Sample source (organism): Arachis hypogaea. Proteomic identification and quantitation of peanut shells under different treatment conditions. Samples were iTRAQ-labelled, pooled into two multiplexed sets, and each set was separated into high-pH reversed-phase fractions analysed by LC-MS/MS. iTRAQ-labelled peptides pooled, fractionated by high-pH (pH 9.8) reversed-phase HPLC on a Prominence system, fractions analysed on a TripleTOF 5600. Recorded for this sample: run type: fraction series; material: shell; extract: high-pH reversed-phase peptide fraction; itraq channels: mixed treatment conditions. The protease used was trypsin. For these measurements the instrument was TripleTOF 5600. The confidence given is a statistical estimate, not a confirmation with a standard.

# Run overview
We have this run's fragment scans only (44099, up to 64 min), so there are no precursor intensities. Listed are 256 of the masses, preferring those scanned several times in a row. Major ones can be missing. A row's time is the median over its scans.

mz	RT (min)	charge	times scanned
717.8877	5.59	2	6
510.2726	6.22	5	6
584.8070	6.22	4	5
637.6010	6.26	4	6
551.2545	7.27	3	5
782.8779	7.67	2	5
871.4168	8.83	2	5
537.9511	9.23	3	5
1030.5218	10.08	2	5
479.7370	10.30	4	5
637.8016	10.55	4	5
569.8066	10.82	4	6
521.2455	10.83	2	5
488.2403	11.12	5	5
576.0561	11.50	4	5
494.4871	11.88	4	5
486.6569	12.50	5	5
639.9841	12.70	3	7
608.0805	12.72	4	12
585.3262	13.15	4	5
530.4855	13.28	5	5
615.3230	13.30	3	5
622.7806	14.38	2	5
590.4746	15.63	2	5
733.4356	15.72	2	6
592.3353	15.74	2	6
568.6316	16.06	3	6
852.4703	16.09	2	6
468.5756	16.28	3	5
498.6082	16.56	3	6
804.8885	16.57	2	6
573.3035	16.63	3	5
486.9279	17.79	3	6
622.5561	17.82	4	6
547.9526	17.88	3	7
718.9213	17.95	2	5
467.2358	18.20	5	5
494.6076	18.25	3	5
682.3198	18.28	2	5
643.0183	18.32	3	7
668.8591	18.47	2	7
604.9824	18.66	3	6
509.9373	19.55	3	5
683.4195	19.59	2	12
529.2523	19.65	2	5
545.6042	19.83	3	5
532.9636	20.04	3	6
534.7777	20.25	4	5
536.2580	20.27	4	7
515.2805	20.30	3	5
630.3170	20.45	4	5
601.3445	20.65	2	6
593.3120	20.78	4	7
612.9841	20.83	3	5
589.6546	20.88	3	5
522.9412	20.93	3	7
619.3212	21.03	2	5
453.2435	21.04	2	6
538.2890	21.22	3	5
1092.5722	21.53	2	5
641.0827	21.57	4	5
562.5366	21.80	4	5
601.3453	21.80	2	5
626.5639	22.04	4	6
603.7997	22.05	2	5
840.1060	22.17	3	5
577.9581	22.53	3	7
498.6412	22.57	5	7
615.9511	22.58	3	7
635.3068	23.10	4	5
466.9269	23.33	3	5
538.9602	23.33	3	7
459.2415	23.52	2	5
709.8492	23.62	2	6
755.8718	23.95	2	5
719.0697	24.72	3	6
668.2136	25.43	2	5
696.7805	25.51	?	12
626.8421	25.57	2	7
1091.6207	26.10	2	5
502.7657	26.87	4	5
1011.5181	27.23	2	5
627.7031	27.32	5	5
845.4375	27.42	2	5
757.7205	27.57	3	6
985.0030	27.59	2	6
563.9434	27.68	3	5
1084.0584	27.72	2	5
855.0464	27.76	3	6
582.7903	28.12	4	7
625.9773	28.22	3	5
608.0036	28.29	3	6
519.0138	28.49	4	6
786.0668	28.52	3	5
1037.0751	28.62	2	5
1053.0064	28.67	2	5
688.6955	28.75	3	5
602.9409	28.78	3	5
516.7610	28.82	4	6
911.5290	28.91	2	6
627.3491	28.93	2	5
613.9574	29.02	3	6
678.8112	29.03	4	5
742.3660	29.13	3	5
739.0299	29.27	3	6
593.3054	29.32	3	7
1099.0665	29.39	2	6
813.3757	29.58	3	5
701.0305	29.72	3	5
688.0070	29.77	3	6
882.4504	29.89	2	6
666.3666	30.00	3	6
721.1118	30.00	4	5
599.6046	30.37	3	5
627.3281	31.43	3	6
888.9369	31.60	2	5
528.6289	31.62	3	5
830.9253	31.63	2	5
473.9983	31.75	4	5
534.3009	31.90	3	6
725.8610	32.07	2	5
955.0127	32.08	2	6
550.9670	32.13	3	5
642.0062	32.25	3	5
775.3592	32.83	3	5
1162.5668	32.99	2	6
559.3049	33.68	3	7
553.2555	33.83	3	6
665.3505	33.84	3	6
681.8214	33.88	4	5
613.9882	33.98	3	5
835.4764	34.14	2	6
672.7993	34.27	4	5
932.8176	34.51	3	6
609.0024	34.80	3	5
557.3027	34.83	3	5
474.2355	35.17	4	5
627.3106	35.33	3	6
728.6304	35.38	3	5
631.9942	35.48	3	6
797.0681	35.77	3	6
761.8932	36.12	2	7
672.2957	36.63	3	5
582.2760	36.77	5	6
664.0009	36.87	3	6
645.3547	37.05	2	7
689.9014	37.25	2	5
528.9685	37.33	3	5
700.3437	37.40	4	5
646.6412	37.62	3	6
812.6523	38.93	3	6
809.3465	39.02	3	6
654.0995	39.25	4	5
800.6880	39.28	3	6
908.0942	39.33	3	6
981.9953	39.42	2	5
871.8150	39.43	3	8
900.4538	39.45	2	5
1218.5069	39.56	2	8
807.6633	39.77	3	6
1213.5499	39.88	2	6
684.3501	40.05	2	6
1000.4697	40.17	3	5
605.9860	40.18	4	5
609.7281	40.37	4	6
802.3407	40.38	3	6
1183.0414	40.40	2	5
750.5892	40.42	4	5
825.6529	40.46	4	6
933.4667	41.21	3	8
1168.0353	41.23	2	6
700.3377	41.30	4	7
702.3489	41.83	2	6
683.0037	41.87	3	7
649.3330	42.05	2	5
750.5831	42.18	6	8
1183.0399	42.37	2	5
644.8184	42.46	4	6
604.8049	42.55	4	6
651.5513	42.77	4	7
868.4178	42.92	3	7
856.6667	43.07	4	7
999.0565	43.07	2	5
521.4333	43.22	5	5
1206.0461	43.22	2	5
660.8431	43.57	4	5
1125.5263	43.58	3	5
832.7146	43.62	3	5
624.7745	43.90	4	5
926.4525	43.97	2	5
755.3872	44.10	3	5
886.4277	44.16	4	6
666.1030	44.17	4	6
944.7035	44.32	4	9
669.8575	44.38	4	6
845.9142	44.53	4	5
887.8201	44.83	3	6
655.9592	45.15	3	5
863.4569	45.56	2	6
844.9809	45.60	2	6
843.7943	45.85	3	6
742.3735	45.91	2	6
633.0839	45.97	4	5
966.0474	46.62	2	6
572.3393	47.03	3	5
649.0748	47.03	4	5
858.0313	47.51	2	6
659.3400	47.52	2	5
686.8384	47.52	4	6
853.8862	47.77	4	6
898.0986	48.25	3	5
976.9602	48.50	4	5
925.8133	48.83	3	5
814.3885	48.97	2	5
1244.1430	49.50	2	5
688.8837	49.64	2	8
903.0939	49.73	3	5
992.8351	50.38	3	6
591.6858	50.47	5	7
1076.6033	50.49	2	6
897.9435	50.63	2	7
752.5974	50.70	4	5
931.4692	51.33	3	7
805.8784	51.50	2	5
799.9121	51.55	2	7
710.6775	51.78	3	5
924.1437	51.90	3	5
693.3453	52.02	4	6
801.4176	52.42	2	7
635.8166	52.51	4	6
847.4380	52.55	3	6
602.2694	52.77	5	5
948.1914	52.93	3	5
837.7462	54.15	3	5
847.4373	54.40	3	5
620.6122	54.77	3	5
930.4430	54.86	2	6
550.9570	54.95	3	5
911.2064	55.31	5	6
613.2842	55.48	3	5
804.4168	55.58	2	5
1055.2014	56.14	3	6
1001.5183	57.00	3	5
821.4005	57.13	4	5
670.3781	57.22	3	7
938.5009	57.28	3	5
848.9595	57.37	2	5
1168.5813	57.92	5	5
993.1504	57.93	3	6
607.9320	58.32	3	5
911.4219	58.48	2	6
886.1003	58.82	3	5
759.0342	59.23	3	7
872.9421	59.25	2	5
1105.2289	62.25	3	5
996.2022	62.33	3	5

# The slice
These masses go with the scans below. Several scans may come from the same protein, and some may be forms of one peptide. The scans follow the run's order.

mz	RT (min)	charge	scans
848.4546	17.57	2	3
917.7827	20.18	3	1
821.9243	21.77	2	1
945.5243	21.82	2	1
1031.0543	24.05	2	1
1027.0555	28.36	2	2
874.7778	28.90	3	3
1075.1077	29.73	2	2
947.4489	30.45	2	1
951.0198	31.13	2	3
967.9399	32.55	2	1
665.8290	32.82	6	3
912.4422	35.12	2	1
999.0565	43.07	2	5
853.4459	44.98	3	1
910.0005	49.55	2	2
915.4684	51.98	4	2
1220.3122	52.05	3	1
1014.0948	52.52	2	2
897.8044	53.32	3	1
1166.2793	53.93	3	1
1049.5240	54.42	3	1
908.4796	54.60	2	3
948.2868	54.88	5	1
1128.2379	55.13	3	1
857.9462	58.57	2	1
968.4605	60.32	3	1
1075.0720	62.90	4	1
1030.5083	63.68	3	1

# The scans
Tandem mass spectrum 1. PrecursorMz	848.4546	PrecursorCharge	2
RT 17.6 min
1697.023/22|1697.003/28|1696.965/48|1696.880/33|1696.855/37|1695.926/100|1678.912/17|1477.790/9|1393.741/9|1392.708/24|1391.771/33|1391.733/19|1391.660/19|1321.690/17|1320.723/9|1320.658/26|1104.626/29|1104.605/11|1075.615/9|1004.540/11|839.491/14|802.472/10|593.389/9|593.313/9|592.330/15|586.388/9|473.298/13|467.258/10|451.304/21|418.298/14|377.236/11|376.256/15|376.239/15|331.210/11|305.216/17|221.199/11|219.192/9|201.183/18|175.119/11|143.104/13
Identified fragments:
175.119 y1 +R
331.210 y3 +GV
1104.626 y10
1320.723 y12 +TD
376.256 b1 +[iTRAQ8plex]-A
592.330 b3 +TD
1004.540 b7
305.216 cleaved tag
Possible sequences:
- [iTRAQ8plex]-ATDLNQGVVYGVR | 0.90

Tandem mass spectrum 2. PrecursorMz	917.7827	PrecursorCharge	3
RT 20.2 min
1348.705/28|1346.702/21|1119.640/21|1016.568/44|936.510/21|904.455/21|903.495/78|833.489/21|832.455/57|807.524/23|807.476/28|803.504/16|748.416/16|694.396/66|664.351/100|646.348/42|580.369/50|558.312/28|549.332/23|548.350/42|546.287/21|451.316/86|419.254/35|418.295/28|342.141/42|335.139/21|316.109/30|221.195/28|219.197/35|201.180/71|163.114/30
Identified fragments:
451.316 y1 +K[iTRAQ8plex]
580.369 y2 +E
694.396 y3 +N
807.476 y4 +L
1348.705 y9
419.254 b1 +[iTRAQ8plex]-N
664.351 b4 +ASS
832.455 b6 +PA
903.495 b7 +A
1016.568 b8 +I
646.348 b4-H2O
549.332 a3
Possible sequences:
- [iTRAQ8plex]-NASSPAAIAEEGPDEAELNEK[iTRAQ8plex] selected as M+1 | 0.99

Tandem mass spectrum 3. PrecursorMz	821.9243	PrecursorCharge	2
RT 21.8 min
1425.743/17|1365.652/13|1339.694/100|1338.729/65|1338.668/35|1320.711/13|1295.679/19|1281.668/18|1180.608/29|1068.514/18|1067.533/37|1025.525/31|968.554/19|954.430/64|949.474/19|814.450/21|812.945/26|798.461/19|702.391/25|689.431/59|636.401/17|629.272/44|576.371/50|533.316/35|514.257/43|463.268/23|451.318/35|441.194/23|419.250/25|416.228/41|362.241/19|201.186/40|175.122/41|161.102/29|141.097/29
Identified fragments:
175.122 y1 +R
514.257 y4 +MAH
629.272 y5 +D
954.430 y8 +PLD
1067.533 y9 +I
1180.608 y10 +I
1281.668 y11 +T
362.241 b1 +[iTRAQ8plex]-G
576.371 b3 +TI
812.945 p-H2O++
Possible sequences:
- [iTRAQ8plex]-GTIIPLDDMAHR | 0.99

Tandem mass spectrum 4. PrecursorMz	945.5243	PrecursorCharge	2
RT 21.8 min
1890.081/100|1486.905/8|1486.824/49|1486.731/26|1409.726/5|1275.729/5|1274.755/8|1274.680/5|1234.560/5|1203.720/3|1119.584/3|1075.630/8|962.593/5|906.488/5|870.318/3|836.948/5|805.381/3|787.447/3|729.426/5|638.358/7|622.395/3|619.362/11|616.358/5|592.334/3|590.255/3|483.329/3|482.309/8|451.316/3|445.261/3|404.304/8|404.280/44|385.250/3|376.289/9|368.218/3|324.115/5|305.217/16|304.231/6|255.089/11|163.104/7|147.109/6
Identified fragments:
385.250 y3 +PIR
482.309 y4 +P
619.362 y5 +H
1075.630 y9
1486.824 y13
404.280 b1 +[iTRAQ8plex]-V
616.358 b3 +PD
483.329 b2-H2O
376.289 a1
Possible sequences:
- [iTRAQ8plex]-VPDAQIITEHPPIR | 0.90

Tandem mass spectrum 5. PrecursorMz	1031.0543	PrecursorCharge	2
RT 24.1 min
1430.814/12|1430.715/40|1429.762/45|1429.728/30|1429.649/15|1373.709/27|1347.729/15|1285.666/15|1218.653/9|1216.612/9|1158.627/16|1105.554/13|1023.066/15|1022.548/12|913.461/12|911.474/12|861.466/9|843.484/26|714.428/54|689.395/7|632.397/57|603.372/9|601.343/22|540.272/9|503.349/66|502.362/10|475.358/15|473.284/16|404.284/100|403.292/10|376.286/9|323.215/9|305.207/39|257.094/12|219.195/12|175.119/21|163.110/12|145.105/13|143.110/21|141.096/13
Identified fragments:
175.119 y1 +R
473.284 y4 +NLA
601.343 y5 +Q
714.428 y6 +I
843.484 y7 +E
1285.666 y11
1429.728 y13 +GS
404.284 b1 +[iTRAQ8plex]-V
503.349 b2 +V
632.397 b3 +E
1218.653 b9
1347.729 b10 +E
376.286 a1
475.358 a2
1022.548 p-NH3++
Possible sequences:
- [iTRAQ8plex]-VVEGSQNSIEIQNLAR | 0.99

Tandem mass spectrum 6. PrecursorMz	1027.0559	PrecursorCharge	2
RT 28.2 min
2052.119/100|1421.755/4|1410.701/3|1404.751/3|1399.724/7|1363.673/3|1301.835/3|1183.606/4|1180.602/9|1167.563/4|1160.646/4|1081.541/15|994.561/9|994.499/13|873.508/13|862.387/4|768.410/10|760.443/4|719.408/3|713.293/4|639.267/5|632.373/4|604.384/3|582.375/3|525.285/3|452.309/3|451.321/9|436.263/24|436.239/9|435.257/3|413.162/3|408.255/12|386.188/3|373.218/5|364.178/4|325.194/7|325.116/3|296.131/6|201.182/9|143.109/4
Identified fragments:
451.321 y1 +K[iTRAQ8plex]
768.410 y4 +GEM
994.499 y6 +PE
1081.541 y7 +S
1180.602 y8 +V
1421.755 y10 +QL
632.373 b3 +[iTRAQ8plex]-MPV
760.443 b4 +Q
873.508 b5 +L
1404.751 y10-NH3
408.255 a1
604.384 a3
413.162 internal PEGE
Possible sequences:
- [iTRAQ8plex]-MPVQLVSPEGEMK[iTRAQ8plex] | 0.99

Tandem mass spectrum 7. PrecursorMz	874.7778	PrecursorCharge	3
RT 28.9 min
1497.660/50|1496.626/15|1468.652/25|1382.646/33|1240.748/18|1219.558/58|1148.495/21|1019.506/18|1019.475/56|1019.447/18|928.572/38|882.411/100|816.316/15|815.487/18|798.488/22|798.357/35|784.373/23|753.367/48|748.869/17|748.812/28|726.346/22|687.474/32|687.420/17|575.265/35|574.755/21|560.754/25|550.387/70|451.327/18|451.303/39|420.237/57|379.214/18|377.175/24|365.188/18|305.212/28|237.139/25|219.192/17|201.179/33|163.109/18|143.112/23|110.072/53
Identified fragments:
451.327 y1 +K[iTRAQ8plex]
550.387 y2 +V
815.487 y4 +QH
928.572 y5 +L
1240.748 y8 +NVV
420.237 b1 +[iTRAQ8plex]-D
753.367 b4 +FGE
882.411 b5 +E
1019.475 b6 +H
1148.495 b7 +E
574.755 b7++
1219.558 b8 +A
1496.626 b10 +YN
798.357 b11++ +V
798.488 y4-NH3
1468.652 a10
365.188 internal QHV
110.072 imm(H)
305.212 cleaved tag
Possible sequences:
- [iTRAQ8plex]-DFGEEHEAYNVVLQHVK[iTRAQ8plex] | 0.99

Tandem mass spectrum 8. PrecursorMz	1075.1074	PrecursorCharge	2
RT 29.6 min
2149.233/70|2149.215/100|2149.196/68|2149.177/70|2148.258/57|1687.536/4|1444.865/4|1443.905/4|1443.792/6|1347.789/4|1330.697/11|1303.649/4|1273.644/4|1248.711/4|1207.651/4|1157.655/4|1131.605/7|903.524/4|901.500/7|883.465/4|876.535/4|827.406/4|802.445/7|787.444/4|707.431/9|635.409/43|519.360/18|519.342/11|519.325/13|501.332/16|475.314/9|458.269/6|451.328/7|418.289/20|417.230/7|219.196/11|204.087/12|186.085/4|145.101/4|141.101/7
Identified fragments:
635.409 y3 +PSK[iTRAQ8plex]
876.535 y6 +GIA
1248.711 y10
1347.789 y11 +V
418.289 b1 +[iTRAQ8plex]-I
519.342 b2 +T
802.445 b5 +PAD
1131.605 b8 +VET
1330.697 b11 +AAG
1443.792 b12 +I
501.332 b2-H2O
2149.215 p
Possible sequences:
- [iTRAQ8plex]-ITPADVETAAGIAPSK[iTRAQ8plex] | 0.99

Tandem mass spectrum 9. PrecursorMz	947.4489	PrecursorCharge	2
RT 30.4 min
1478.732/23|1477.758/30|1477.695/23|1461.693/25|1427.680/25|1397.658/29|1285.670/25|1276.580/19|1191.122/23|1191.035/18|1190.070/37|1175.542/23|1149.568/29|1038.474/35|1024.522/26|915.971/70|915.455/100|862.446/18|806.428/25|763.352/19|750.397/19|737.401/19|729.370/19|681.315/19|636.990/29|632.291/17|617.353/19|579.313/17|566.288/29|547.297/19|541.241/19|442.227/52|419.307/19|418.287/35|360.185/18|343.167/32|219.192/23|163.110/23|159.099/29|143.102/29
Identified fragments:
566.288 y4
681.315 y5 +D
1175.542 y9
1276.580 y10 +T
1461.693 y12 +NA
806.428 b5
1397.658 y12-CH4SO
Possible sequences:
- [iTRAQ8plex]-QNATSFLM[Oxidation]DDIYR | 0.90

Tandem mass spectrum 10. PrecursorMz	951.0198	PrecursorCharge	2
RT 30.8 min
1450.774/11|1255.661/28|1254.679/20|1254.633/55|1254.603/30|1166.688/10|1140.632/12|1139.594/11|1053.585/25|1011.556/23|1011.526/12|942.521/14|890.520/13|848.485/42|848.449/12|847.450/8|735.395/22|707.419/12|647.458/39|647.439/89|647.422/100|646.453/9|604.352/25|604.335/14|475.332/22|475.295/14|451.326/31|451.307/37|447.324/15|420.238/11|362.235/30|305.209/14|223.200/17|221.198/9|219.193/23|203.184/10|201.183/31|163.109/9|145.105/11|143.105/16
Identified fragments:
451.326 y1 +K[iTRAQ8plex]
647.439 y3 +PV
890.520 y5 +QD
1053.585 y6 +Y
1166.688 y7 +L
362.235 b1 +[iTRAQ8plex]-G
604.352 b3 +IE
735.395 b4 +M
848.485 b5 +L
1011.556 b6 +Y
1139.594 b7 +Q
1254.633 b8 +D
1450.774 b10 +PV
447.324 a2
942.521 p-NH3++
Possible sequences:
- [iTRAQ8plex]-GIEMLYQDPVK[iTRAQ8plex] | 0.99

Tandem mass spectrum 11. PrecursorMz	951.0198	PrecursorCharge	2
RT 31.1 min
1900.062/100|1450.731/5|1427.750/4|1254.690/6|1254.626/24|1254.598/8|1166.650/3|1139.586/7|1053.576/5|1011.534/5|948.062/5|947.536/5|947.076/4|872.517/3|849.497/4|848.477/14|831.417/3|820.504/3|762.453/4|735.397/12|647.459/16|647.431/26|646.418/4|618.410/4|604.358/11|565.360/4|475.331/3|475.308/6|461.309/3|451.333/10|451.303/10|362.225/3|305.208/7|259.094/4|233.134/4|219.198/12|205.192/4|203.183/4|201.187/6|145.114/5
The same precursor as scan 10 and at about the same time. Shared peaks include that scan's b3, b4, b5, b6, b7, b8, y3 and y6.
Identified fragments:
647.431 y3 +PVK[iTRAQ8plex]
762.453 y4 +D
1053.576 y6 +YQ
1166.650 y7 +L
362.225 b1 +[iTRAQ8plex]-G
475.308 b2 +I
604.358 b3 +E
735.397 b4 +M
848.477 b5 +L
1011.534 b6 +Y
1139.586 b7 +Q
1254.626 b8 +D
1450.731 b10 +PV
872.517 y5-H2O
305.208 cleaved tag
Possible sequences:
- [iTRAQ8plex]-GIEMLYQDPVK[iTRAQ8plex] | 0.99

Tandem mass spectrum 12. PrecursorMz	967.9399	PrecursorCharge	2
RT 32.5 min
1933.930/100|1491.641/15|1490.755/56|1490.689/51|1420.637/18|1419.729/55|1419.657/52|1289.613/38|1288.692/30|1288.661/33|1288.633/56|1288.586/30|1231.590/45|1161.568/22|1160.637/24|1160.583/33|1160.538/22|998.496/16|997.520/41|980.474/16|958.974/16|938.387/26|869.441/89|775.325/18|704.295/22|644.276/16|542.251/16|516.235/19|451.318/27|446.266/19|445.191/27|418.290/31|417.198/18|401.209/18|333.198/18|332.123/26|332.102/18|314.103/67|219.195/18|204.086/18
Identified fragments:
446.266 y4
869.441 y7 +PYY
997.520 y8 +Q
1160.583 y9 +Y
1231.590 y10 +A
1288.633 y11 +G
1419.657 y12 +M
1490.689 y13 +A
445.191 b4
516.235 b5 +A
704.295 b7 +MG
775.325 b8 +A
938.387 b9 +Y
980.474 y8-NH3
314.103 b3-H2O
417.198 a4
Possible sequences:
- DSEIAMGAYQPYYLSAR | 0.99

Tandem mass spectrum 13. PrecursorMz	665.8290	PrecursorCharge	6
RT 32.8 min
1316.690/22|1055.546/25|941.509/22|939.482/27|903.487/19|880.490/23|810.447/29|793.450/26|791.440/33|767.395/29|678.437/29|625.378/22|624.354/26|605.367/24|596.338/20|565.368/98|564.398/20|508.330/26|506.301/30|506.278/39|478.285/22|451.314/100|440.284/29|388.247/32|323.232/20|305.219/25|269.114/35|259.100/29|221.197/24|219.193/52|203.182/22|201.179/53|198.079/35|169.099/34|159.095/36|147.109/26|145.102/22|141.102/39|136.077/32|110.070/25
Identified fragments: no ion series assigned
Possible sequences: no reliable match

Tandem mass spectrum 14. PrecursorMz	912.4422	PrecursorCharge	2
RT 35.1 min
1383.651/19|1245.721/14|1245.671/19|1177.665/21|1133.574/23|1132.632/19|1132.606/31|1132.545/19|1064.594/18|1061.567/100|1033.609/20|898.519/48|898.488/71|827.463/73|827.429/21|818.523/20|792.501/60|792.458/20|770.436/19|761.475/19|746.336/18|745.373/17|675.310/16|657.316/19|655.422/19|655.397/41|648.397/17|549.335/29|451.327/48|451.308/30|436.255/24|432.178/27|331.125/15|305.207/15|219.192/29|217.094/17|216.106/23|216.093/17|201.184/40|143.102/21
Identified fragments:
451.327 y1 +K[iTRAQ8plex]
655.397 y3 +GF
770.436 y4 +D
827.463 y5 +G
898.488 y6 +A
1061.567 y7 +Y
1132.606 y8 +A
1245.671 y9 +L
432.178 b4
745.373 y11-H2O++
675.310 b6-NH3
746.336 b7-NH3
331.125 internal NTD
Possible sequences:
- TNTDFLAYAGDGFK[iTRAQ8plex] | 0.98

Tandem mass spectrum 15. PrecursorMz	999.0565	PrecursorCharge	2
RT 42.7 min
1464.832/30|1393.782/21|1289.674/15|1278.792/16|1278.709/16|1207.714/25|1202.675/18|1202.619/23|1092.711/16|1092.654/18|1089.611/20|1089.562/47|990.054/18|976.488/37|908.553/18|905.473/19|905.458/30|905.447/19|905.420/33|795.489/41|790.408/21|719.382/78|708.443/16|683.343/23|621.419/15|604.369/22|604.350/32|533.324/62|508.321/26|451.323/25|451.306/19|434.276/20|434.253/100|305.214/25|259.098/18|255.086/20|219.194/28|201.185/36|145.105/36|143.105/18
Identified fragments:
451.323 y1 +K[iTRAQ8plex]
621.419 y3 +LG
708.443 y4 +S
795.489 y5 +S
1092.711 y8 +ALI
1207.714 y9 +D
1393.782 y11 +DA
1464.832 y12 +A
434.253 b1 +[iTRAQ8plex]-E
533.324 b2 +V
604.369 b3 +A
719.382 b4 +D
905.447 b6 +AD
976.488 b7 +A
1089.562 b8 +L
1202.675 b9 +I
1289.674 b10 +S
990.054 p-H2O++
305.214 cleaved tag
Possible sequences:
- [iTRAQ8plex]-EVADADALISSLGK[iTRAQ8plex] | 0.99

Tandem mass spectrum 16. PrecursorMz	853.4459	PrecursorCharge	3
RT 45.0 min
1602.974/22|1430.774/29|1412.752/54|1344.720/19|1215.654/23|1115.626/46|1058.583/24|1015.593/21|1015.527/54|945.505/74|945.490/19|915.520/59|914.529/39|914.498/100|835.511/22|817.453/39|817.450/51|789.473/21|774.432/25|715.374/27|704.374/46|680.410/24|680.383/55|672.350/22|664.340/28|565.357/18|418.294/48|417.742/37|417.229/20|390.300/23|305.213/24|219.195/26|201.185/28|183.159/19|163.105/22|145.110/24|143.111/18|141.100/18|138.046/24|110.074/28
Identified fragments:
704.374 y6
817.453 y7 +I
914.498 y8 +P
1215.654 y11 +SLT
418.294 b1 +[iTRAQ8plex]-L
565.357 b2 +F
680.383 b3 +D
817.450 b4 +H
945.505 b5 +Q
1058.583 b6 +L
1115.626 b7 +G
672.350 b9++ +LD
1430.774 b10 +S
1412.752 b10-H2O
390.300 a1
305.213 cleaved tag
Possible sequences:
- [iTRAQ8plex]-LFDHQLGLDSLTPISSIQNR | 0.99

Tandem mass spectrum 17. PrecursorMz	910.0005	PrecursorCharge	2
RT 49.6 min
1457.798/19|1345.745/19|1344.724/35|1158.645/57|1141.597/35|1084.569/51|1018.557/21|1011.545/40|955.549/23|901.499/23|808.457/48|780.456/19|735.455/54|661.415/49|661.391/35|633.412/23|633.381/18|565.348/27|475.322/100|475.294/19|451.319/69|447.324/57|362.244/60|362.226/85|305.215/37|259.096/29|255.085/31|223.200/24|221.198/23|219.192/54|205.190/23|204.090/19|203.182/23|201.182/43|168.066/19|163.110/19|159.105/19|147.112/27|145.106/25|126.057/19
Identified fragments:
451.319 y1 +K[iTRAQ8plex]
735.455 y4 +GLN
1158.645 y7 +FFE
1344.724 y8 +W
1457.798 y9 +I
475.322 b2 +[iTRAQ8plex]-GI
661.391 b3 +W
808.457 b4 +F
955.549 b5 +F
1084.569 b6 +E
1141.597 b7 +G
661.415 y3-NH3
447.324 a2
633.412 a3
901.499 p-NH3++
305.215 cleaved tag
Possible sequences:
- [iTRAQ8plex]-GIWFFEGLNK[iTRAQ8plex] | 0.99

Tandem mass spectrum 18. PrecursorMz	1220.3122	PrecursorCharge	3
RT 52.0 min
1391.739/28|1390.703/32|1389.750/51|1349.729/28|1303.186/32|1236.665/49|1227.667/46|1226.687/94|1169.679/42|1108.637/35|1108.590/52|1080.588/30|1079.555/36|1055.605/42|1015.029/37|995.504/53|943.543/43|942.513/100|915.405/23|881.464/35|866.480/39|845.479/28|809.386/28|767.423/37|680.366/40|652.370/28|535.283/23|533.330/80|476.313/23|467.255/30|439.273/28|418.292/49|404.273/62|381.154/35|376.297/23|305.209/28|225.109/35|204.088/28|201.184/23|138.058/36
Identified fragments:
845.479 y7
1055.605 y9 +IP
1169.679 y10 +N
1226.687 y11 +G
1389.750 y12 +Y
404.273 b1 +[iTRAQ8plex]-V
533.330 b2 +E
767.423 b4 +FS
881.464 b5 +N
995.504 b6 +N
1108.590 b7 +L
1236.665 b8 +Q
1349.729 b9 +I
1015.029 b15++
305.209 cleaved tag
Possible sequences:
- [iTRAQ8plex]-VEFSNNLQILDLSHNQIYGNIPQQLTTVR | 0.98

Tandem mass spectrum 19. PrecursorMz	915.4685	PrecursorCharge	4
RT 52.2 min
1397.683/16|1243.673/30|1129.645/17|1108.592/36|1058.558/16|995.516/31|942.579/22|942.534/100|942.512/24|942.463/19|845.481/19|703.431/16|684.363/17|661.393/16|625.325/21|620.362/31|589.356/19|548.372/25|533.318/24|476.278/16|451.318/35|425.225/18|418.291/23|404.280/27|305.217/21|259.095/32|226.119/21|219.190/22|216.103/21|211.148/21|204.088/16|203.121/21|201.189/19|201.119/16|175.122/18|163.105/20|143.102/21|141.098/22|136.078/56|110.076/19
The same neutral mass as scan 18, at another charge and at about the same time. The peaks in common include scan 18's b1, b2, b6, b7 and y7.
Identified fragments:
175.122 y1 +R
476.278 y4 +TTV
589.356 y5 +L
845.481 y7 +QQ
942.534 y8 +P
404.280 b1 +[iTRAQ8plex]-V
533.318 b2 +E
995.516 b6
1108.592 b7 +L
136.078 imm(Y)
Possible sequences:
- [iTRAQ8plex]-VEFSNNLQILDLSHNQIYGNIPQQLTTVR | 0.90

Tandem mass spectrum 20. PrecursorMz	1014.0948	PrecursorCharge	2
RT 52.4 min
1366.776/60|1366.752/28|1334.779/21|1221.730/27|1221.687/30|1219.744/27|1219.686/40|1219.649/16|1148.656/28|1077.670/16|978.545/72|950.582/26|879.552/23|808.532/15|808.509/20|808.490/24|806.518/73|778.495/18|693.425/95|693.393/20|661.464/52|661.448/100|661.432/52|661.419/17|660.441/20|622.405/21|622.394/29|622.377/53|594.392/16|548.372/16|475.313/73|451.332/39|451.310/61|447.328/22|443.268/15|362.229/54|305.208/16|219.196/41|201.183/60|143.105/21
Identified fragments:
451.310 y1 +K[iTRAQ8plex]
661.448 y3 +PL
808.532 y4 +F
879.552 y5 +A
950.582 y6 +A
1221.730 y9 +GDV
1334.779 y10 +I
362.229 b1 +[iTRAQ8plex]-G
475.313 b2 +I
622.394 b3 +F
693.425 b4 +A
806.518 b5 +I
978.545 b7 +GD
1148.656 b9 +VA
1219.686 b10 +A
1366.776 b11 +F
447.328 a2
594.392 a3
305.208 cleaved tag
Possible sequences:
- [iTRAQ8plex]-GIFAIGDVAAFPLK[iTRAQ8plex] | 0.99

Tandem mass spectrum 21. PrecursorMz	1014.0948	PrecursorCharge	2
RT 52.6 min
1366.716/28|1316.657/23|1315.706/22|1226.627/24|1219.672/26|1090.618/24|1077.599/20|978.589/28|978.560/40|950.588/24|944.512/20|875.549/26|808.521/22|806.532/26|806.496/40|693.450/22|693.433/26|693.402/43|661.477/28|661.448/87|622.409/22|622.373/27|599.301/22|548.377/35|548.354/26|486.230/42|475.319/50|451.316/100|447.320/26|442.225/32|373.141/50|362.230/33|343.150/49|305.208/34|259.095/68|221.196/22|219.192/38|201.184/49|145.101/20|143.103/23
Same precursor as scan 20 and at about the same time. Shared peaks include that scan's b1, b2, b4, b7, y1, y3, y4 and y6.
Identified fragments:
451.316 y1 +K[iTRAQ8plex]
661.448 y3 +PL
808.521 y4 +F
950.588 y6 +AA
362.230 b1 +[iTRAQ8plex]-G
475.319 b2 +I
693.433 b4 +FA
806.496 b5 +I
978.560 b7 +GD
447.320 a2
Possible sequences:
- [iTRAQ8plex]-GIFAIGDVAAFPLK[iTRAQ8plex] | 0.99

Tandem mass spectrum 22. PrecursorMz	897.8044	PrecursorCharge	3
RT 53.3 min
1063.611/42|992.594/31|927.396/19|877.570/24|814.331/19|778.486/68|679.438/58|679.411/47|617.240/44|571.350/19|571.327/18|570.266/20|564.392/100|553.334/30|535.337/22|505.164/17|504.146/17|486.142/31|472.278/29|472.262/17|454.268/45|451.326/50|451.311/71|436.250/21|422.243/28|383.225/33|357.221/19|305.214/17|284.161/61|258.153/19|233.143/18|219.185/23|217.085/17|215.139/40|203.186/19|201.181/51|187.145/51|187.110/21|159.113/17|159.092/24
Identified fragments:
451.311 y1 +K[iTRAQ8plex]
564.392 y2 +L
679.438 y3 +D
778.486 y4 +V
877.570 y5 +V
215.139 b2 +TL
472.278 b5 +SVA
571.350 b6 +V
284.161 b3-H2O
383.225 b4-H2O
454.268 b5-H2O
553.334 b6-H2O
187.145 a2
159.113 internal SV-CO
187.110 internal SV
305.214 cleaved tag
Possible sequences:
- TLSVAVTNDNGDITTIAQVVDLK[iTRAQ8plex] | 0.90

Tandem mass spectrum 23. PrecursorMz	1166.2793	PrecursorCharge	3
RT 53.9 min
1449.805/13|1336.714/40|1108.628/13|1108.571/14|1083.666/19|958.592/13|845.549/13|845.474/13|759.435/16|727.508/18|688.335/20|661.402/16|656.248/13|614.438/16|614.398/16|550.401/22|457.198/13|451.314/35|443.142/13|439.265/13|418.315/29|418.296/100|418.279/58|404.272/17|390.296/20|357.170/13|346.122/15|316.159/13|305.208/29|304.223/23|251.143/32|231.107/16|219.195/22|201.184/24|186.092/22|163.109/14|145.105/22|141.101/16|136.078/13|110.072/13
Identified fragments:
451.314 y1 +K[iTRAQ8plex]
1108.628 y7
1336.714 y9 +DL
1449.805 y10 +I
418.296 b1 +[iTRAQ8plex]-I
727.508 b4 +PVI
1083.666 b7 +ENL
390.296 a1
346.122 internal TED
Possible sequences:
- [iTRAQ8plex]-IPVIENLGATEDQFDTIDLSDNEIVK[iTRAQ8plex] | 0.90

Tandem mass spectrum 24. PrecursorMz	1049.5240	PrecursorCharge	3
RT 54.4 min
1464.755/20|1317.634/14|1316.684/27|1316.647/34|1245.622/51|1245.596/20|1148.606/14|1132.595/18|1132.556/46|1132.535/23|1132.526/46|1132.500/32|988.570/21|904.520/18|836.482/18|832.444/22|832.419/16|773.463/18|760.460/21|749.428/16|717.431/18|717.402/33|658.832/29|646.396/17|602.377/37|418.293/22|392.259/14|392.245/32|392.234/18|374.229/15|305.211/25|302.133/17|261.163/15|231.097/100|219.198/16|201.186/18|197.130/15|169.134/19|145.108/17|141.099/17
Identified fragments:
836.482 y5
418.293 b1 +[iTRAQ8plex]-L
904.520 b6
305.211 cleaved tag
Possible sequences:
- [iTRAQ8plex]-LGNALMQDPSMSSMLESLTSPSNK[iTRAQ8plex] | 0.60
- another sequence or form | 0.40

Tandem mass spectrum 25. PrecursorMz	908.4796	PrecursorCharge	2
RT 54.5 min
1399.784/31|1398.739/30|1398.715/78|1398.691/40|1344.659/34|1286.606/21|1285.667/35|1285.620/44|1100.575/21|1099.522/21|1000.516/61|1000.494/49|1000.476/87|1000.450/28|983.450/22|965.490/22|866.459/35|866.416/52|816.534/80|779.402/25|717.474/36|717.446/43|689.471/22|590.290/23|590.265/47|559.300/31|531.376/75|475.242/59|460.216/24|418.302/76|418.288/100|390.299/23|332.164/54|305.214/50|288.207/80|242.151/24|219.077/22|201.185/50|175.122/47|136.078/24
Identified fragments:
175.122 y1 +R
475.242 y3 +WN
590.265 y4 +D
1000.476 y8
1285.620 y10 +WV
1398.715 y11 +L
418.302 b1 +[iTRAQ8plex]-I
531.376 b2 +L
717.446 b3 +W
816.534 b4 +V
983.450 y8-NH3
390.299 a1
689.471 a3
305.214 cleaved tag
Possible sequences:
- [iTRAQ8plex]-ILWVPVVDDWNR | 0.99

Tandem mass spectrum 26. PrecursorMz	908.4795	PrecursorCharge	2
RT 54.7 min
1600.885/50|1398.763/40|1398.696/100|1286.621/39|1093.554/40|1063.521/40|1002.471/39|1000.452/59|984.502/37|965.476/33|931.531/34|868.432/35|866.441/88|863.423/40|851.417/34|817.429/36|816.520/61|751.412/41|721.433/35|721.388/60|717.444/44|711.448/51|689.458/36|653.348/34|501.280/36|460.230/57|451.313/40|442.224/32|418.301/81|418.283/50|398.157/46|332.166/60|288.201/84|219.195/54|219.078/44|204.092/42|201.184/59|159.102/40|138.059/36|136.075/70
Same precursor as scan 25 and at about the same time. The peaks in common include that scan's b1, b4 and y11.
Identified fragments:
1398.696 y11
418.301 b1 +[iTRAQ8plex]-I
816.520 b4 +LWV
689.458 a3
Possible sequences:
- [iTRAQ8plex]-ILWVPVVDDWNR | 0.60
- another sequence or form | 0.40

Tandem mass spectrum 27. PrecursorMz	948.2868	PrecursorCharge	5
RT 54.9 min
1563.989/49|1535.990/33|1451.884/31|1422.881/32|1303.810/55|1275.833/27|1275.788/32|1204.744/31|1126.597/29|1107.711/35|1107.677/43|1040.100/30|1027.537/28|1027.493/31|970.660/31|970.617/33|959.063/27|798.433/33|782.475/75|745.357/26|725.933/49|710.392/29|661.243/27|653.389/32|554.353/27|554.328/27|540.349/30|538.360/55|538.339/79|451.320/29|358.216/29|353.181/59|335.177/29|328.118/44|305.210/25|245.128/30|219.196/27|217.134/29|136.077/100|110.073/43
Identified fragments:
451.320 y1 +K[iTRAQ8plex]
538.360 y2 +S
653.389 y3 +N[Deamidated]
710.392 y4 +G
1027.537 y7 +TES
1126.597 y8 +V
970.617 b6
1107.677 b7 +H
554.353 b7++
1204.744 b8 +P
1303.810 b9 +V
725.933 b10++ +F
1563.989 b11 +L
782.475 b11++
1040.100 b16++
217.134 internal PF-CO
245.128 internal PF
353.181 internal PPSA
661.243 internal PDDFAD
110.073 imm(H)
136.077 imm(Y)
305.210 cleaved tag
Possible sequences:
- [iTRAQ8plex]-RVPILSHPVFLPPSAYIDSPDDFADSPFILVTESGN[Deamidated]SK[iTRAQ8plex] | 0.85
- another sequence or form | 0.15

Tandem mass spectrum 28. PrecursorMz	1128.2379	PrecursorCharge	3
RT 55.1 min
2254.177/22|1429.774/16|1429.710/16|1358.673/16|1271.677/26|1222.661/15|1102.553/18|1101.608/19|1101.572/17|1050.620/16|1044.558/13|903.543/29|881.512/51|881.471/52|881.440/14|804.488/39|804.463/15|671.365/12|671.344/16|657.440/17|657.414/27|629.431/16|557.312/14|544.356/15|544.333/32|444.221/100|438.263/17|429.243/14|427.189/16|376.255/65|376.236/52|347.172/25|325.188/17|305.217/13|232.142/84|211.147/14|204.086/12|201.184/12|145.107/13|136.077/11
Identified fragments:
232.142 y2 +GR
347.172 y3 +N[Deamidated]
444.221 y4 +P
557.312 y5 +L
671.344 y6 +N
881.471 y8 +PI
1044.558 y9 +Y
1101.572 y10 +G
1271.677 y12 +GL
376.255 b1 +[iTRAQ8plex]-A
544.333 b3 +PA
657.414 b4 +I
804.488 b5 +F
903.543 b6 +V
1050.620 b7 +F
1222.661 b9 +GD
427.189 y4-NH3
629.431 a4
325.188 internal PIN
136.077 imm(Y)
Possible sequences:
- [iTRAQ8plex]-APAIFVFGDSNSDTGGLASGLGYPINLPN[Deamidated]GR | 0.98

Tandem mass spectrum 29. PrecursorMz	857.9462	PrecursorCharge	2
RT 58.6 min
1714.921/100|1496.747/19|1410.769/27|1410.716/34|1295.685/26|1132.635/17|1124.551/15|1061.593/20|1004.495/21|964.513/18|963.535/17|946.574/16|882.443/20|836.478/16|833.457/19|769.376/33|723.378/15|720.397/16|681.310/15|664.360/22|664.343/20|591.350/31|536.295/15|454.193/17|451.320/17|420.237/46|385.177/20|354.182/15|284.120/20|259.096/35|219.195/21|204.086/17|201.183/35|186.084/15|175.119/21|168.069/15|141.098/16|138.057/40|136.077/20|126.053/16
Identified fragments:
175.119 y1 +R
591.350 y5
720.397 y6 +E
946.574 y8 +IL
1061.593 y9 +D
1132.635 y10 +A
1295.685 y11 +Y
420.237 b1 +[iTRAQ8plex]-D
769.376 b4 +YAD
882.443 b5 +I
1124.551 b7 +LE
1714.921 p
136.077 imm(Y)
Possible sequences:
- [iTRAQ8plex]-DYADILEFLVGR | 0.99

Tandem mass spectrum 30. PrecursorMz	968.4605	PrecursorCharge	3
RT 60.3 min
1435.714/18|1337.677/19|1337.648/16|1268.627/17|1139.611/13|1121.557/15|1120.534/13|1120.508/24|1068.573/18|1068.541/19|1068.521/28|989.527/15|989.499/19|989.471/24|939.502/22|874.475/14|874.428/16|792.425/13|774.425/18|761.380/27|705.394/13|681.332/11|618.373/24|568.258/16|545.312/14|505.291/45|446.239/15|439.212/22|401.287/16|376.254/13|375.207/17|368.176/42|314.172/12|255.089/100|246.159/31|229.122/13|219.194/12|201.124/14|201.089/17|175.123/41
Identified fragments:
246.159 y2 +AR
446.239 y4 +AE
545.312 y5 +V
761.380 y7 +SE
874.475 y8 +L
989.499 y9 +D
1120.534 y10 +M
376.254 b1 +[iTRAQ8plex]-A
505.291 b2 +E
618.373 b3 +L
705.394 b4 +S
792.425 b5 +S
939.502 b6 +F
1068.541 b7 +E
1139.611 b8 +A
1268.627 b9 +E
774.425 b5-H2O
1121.557 b8-H2O
1337.648 b10-H2O
201.089 internal EA
201.124 internal LS
Possible sequences:
- [iTRAQ8plex]-AELSSFEAESLSDLMDLSEVAEAR | 0.99

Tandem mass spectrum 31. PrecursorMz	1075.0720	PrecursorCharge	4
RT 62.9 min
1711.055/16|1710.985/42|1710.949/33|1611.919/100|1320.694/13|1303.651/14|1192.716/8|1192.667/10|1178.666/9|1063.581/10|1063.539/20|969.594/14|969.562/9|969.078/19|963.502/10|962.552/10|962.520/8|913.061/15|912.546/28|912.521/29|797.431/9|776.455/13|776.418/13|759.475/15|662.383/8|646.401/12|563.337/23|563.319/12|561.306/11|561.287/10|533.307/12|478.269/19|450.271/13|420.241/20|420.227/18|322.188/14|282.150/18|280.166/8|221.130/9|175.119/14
Identified fragments:
175.119 y1 +R
322.188 y2 +F
563.337 y4 +QL
776.455 y6 +NV
962.520 y7 +W
1063.581 y8 +T
1320.694 y10 +QE
420.241 b1 +[iTRAQ8plex]-D
646.401 b3 +LL
1611.919 b11
1710.985 b12 +V
912.546 b13++ +I
969.078 b14++ +I
1303.651 y10-NH3
478.269 internal PPSPV
Possible sequences:
- [iTRAQ8plex]-DLLIPLRELEDVIIPPSPVTFAEDQETWNVQLFR | 0.90

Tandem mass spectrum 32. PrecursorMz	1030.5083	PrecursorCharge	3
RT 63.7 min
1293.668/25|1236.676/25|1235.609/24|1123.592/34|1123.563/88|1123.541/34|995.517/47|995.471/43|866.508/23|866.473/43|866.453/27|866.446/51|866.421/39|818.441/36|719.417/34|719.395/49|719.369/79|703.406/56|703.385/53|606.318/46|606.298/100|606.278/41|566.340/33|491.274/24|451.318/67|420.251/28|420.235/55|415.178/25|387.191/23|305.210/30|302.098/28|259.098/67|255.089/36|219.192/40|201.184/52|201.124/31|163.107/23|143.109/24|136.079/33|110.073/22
Identified fragments:
451.318 y1 +K[iTRAQ8plex]
566.340 y2 +D
703.406 y3 +H
818.441 y4 +D
420.235 b1 +[iTRAQ8plex]-D
491.274 b2 +A
606.298 b3 +D
719.395 b4 +L
866.453 b5 +F
995.517 b6 +E
1123.563 b7 +Q
1293.668 b9 +IG
302.098 internal GED
110.073 imm(H)
305.210 cleaved tag
Possible sequences:
- [iTRAQ8plex]-DADLFEQIGEDIFFDLVDHDK[iTRAQ8plex] | 0.99

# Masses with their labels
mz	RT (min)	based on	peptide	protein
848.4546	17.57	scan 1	[iTRAQ8plex]-ATDLNQGVVYGVR	a variant or close relative of SQD1
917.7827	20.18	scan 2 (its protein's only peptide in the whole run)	[iTRAQ8plex]-NASSPAAIAEEGPDEAELNEK[iTRAQ8plex] selected as M+1	glutamate synthase (NADH) (A0A445BSF0) (rests on one peptide)
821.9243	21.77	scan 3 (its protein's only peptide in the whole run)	[iTRAQ8plex]-GTIIPLDDMAHR	Benzyl alcohol O-benzoyltransferase (A0A445BZV8) (rests on one peptide)
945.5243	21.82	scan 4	[iTRAQ8plex]-VPDAQIITEHPPIR	PFP-ALPHA
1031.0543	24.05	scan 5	[iTRAQ8plex]-VVEGSQNSIEIQNLAR	Cysteine proteinase inhibitor (A0A444ZPW8)
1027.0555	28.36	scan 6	[iTRAQ8plex]-MPVQLVSPEGEMK[iTRAQ8plex]	Probable 6-phosphogluconolactonase (A0A445BSF3)
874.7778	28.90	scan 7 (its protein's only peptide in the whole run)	[iTRAQ8plex]-DFGEEHEAYNVVLQHVK[iTRAQ8plex]	40S ribosomal protein S12 (A0A444XBV0) (rests on one peptide)
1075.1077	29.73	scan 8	[iTRAQ8plex]-ITPADVETAAGIAPSK[iTRAQ8plex]	Dihydrolipoamide acetyltransferase component of pyruvate dehydrogenase complex (A0A6B9VDK1)
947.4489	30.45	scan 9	[iTRAQ8plex]-QNATSFLM[Oxidation]DDIYR	PFP-ALPHA
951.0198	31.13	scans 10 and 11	[iTRAQ8plex]-GIEMLYQDPVK[iTRAQ8plex]	monodehydroascorbate reductase (NADH) (A0A444ZZ66)
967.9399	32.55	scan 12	DSEIAMGAYQPYYLSAR	plda2
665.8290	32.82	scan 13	no label	-
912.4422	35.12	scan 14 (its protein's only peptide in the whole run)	TNTDFLAYAGDGFK[iTRAQ8plex]	23 kDa subunit of oxygen evolving system of photosystem II (A0A445C3V2) (rests on one peptide)
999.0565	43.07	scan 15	[iTRAQ8plex]-EVADADALISSLGK[iTRAQ8plex]	monodehydroascorbate reductase (NADH) (A0A444ZZ66)
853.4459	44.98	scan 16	[iTRAQ8plex]-LFDHQLGLDSLTPISSIQNR	SQD1
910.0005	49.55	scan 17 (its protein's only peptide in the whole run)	[iTRAQ8plex]-GIWFFEGLNK[iTRAQ8plex]	Alpha/beta hydrolase fold-3 domain-containing protein (A0A445D803) (rests on one peptide)
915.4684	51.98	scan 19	[iTRAQ8plex]-VEFSNNLQILDLSHNQIYGNIPQQLTTVR	a variant or close relative of Leucine-rich repeat-containing N-terminal plant-type domain-containing protein (A0A444ZT34)
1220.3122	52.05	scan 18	[iTRAQ8plex]-VEFSNNLQILDLSHNQIYGNIPQQLTTVR	a variant or close relative of Leucine-rich repeat-containing N-terminal plant-type domain-containing protein (A0A444ZT34)
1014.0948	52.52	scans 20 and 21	[iTRAQ8plex]-GIFAIGDVAAFPLK[iTRAQ8plex]	monodehydroascorbate reductase (NADH) (A0A444ZZ66)
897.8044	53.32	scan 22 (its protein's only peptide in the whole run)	TLSVAVTNDNGDITTIAQVVDLK[iTRAQ8plex]	Galactose-binding lectin (P02872) (rests on one peptide)
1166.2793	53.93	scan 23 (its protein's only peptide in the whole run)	[iTRAQ8plex]-IPVIENLGATEDQFDTIDLSDNEIVK[iTRAQ8plex]	U2A'/phosphoprotein 32 family A C-terminal domain-containing protein (A0A445DG83) (rests on one peptide)
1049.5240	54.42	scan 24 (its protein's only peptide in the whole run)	[iTRAQ8plex]-LGNALMQDPSMSSMLESLTSPSNK[iTRAQ8plex] (uncertain)	Ankyrin repeat domain-containing protein 2B (A0A6B9V2M1), if the peptide is right (rests on one peptide)
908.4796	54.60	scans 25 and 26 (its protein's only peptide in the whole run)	[iTRAQ8plex]-ILWVPVVDDWNR	Protein SIEVE ELEMENT OCCLUSION B (A0A445E770) (rests on one peptide)
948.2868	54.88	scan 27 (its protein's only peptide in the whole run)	[iTRAQ8plex]-RVPILSHPVFLPPSAYIDSPDDFADSPFILVTESGN[Deamidated]SK[iTRAQ8plex]	Inosine-5'-monophosphate dehydrogenase (A0A445EAD2) (rests on one peptide)
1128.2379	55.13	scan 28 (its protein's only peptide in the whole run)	[iTRAQ8plex]-APAIFVFGDSNSDTGGLASGLGYPINLPN[Deamidated]GR	GDSL esterase/lipase (A0A445CN60) (rests on one peptide)
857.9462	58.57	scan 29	[iTRAQ8plex]-DYADILEFLVGR	SAD1-1
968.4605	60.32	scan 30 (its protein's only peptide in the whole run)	[iTRAQ8plex]-AELSSFEAESLSDLMDLSEVAEAR	Retrotransposon gag domain-containing protein (A0A445DMI9) (rests on one peptide)
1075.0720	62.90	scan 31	[iTRAQ8plex]-DLLIPLRELEDVIIPPSPVTFAEDQETWNVQLFR	plda2
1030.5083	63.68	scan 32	[iTRAQ8plex]-DADLFEQIGEDIFFDLVDHDK[iTRAQ8plex]	Glycerol-3-phosphate acyltransferase RAM2 (A0A444XR76)

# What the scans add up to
- Scans 1 and 16: 2 peptides of UDP-sulfoquinovose synthase (SQD1, H9L6X4) or of its close relatives.
- Scans 4 and 9: 2 peptides of Pyrophosphate--fructose 6-phosphate 1-phosphotransferase subunit alpha (PFP-ALPHA, A0A444XAW9). These scans cover residues 110-123 and 559-571 of its 652 residues.
- Scans 10, 11, 15, 20 and 21: 3 peptides of monodehydroascorbate reductase (NADH) (Ahy_B03g064228, A0A444ZZ66). These scans cover residues 143-153, 202-215 and 345-358 of its 497 residues.
- Scans 12 and 31: 2 peptides of Phospholipase D (plda2, Q2HWT8). These scans cover residues 432-465 and 686-702 of its 807 residues.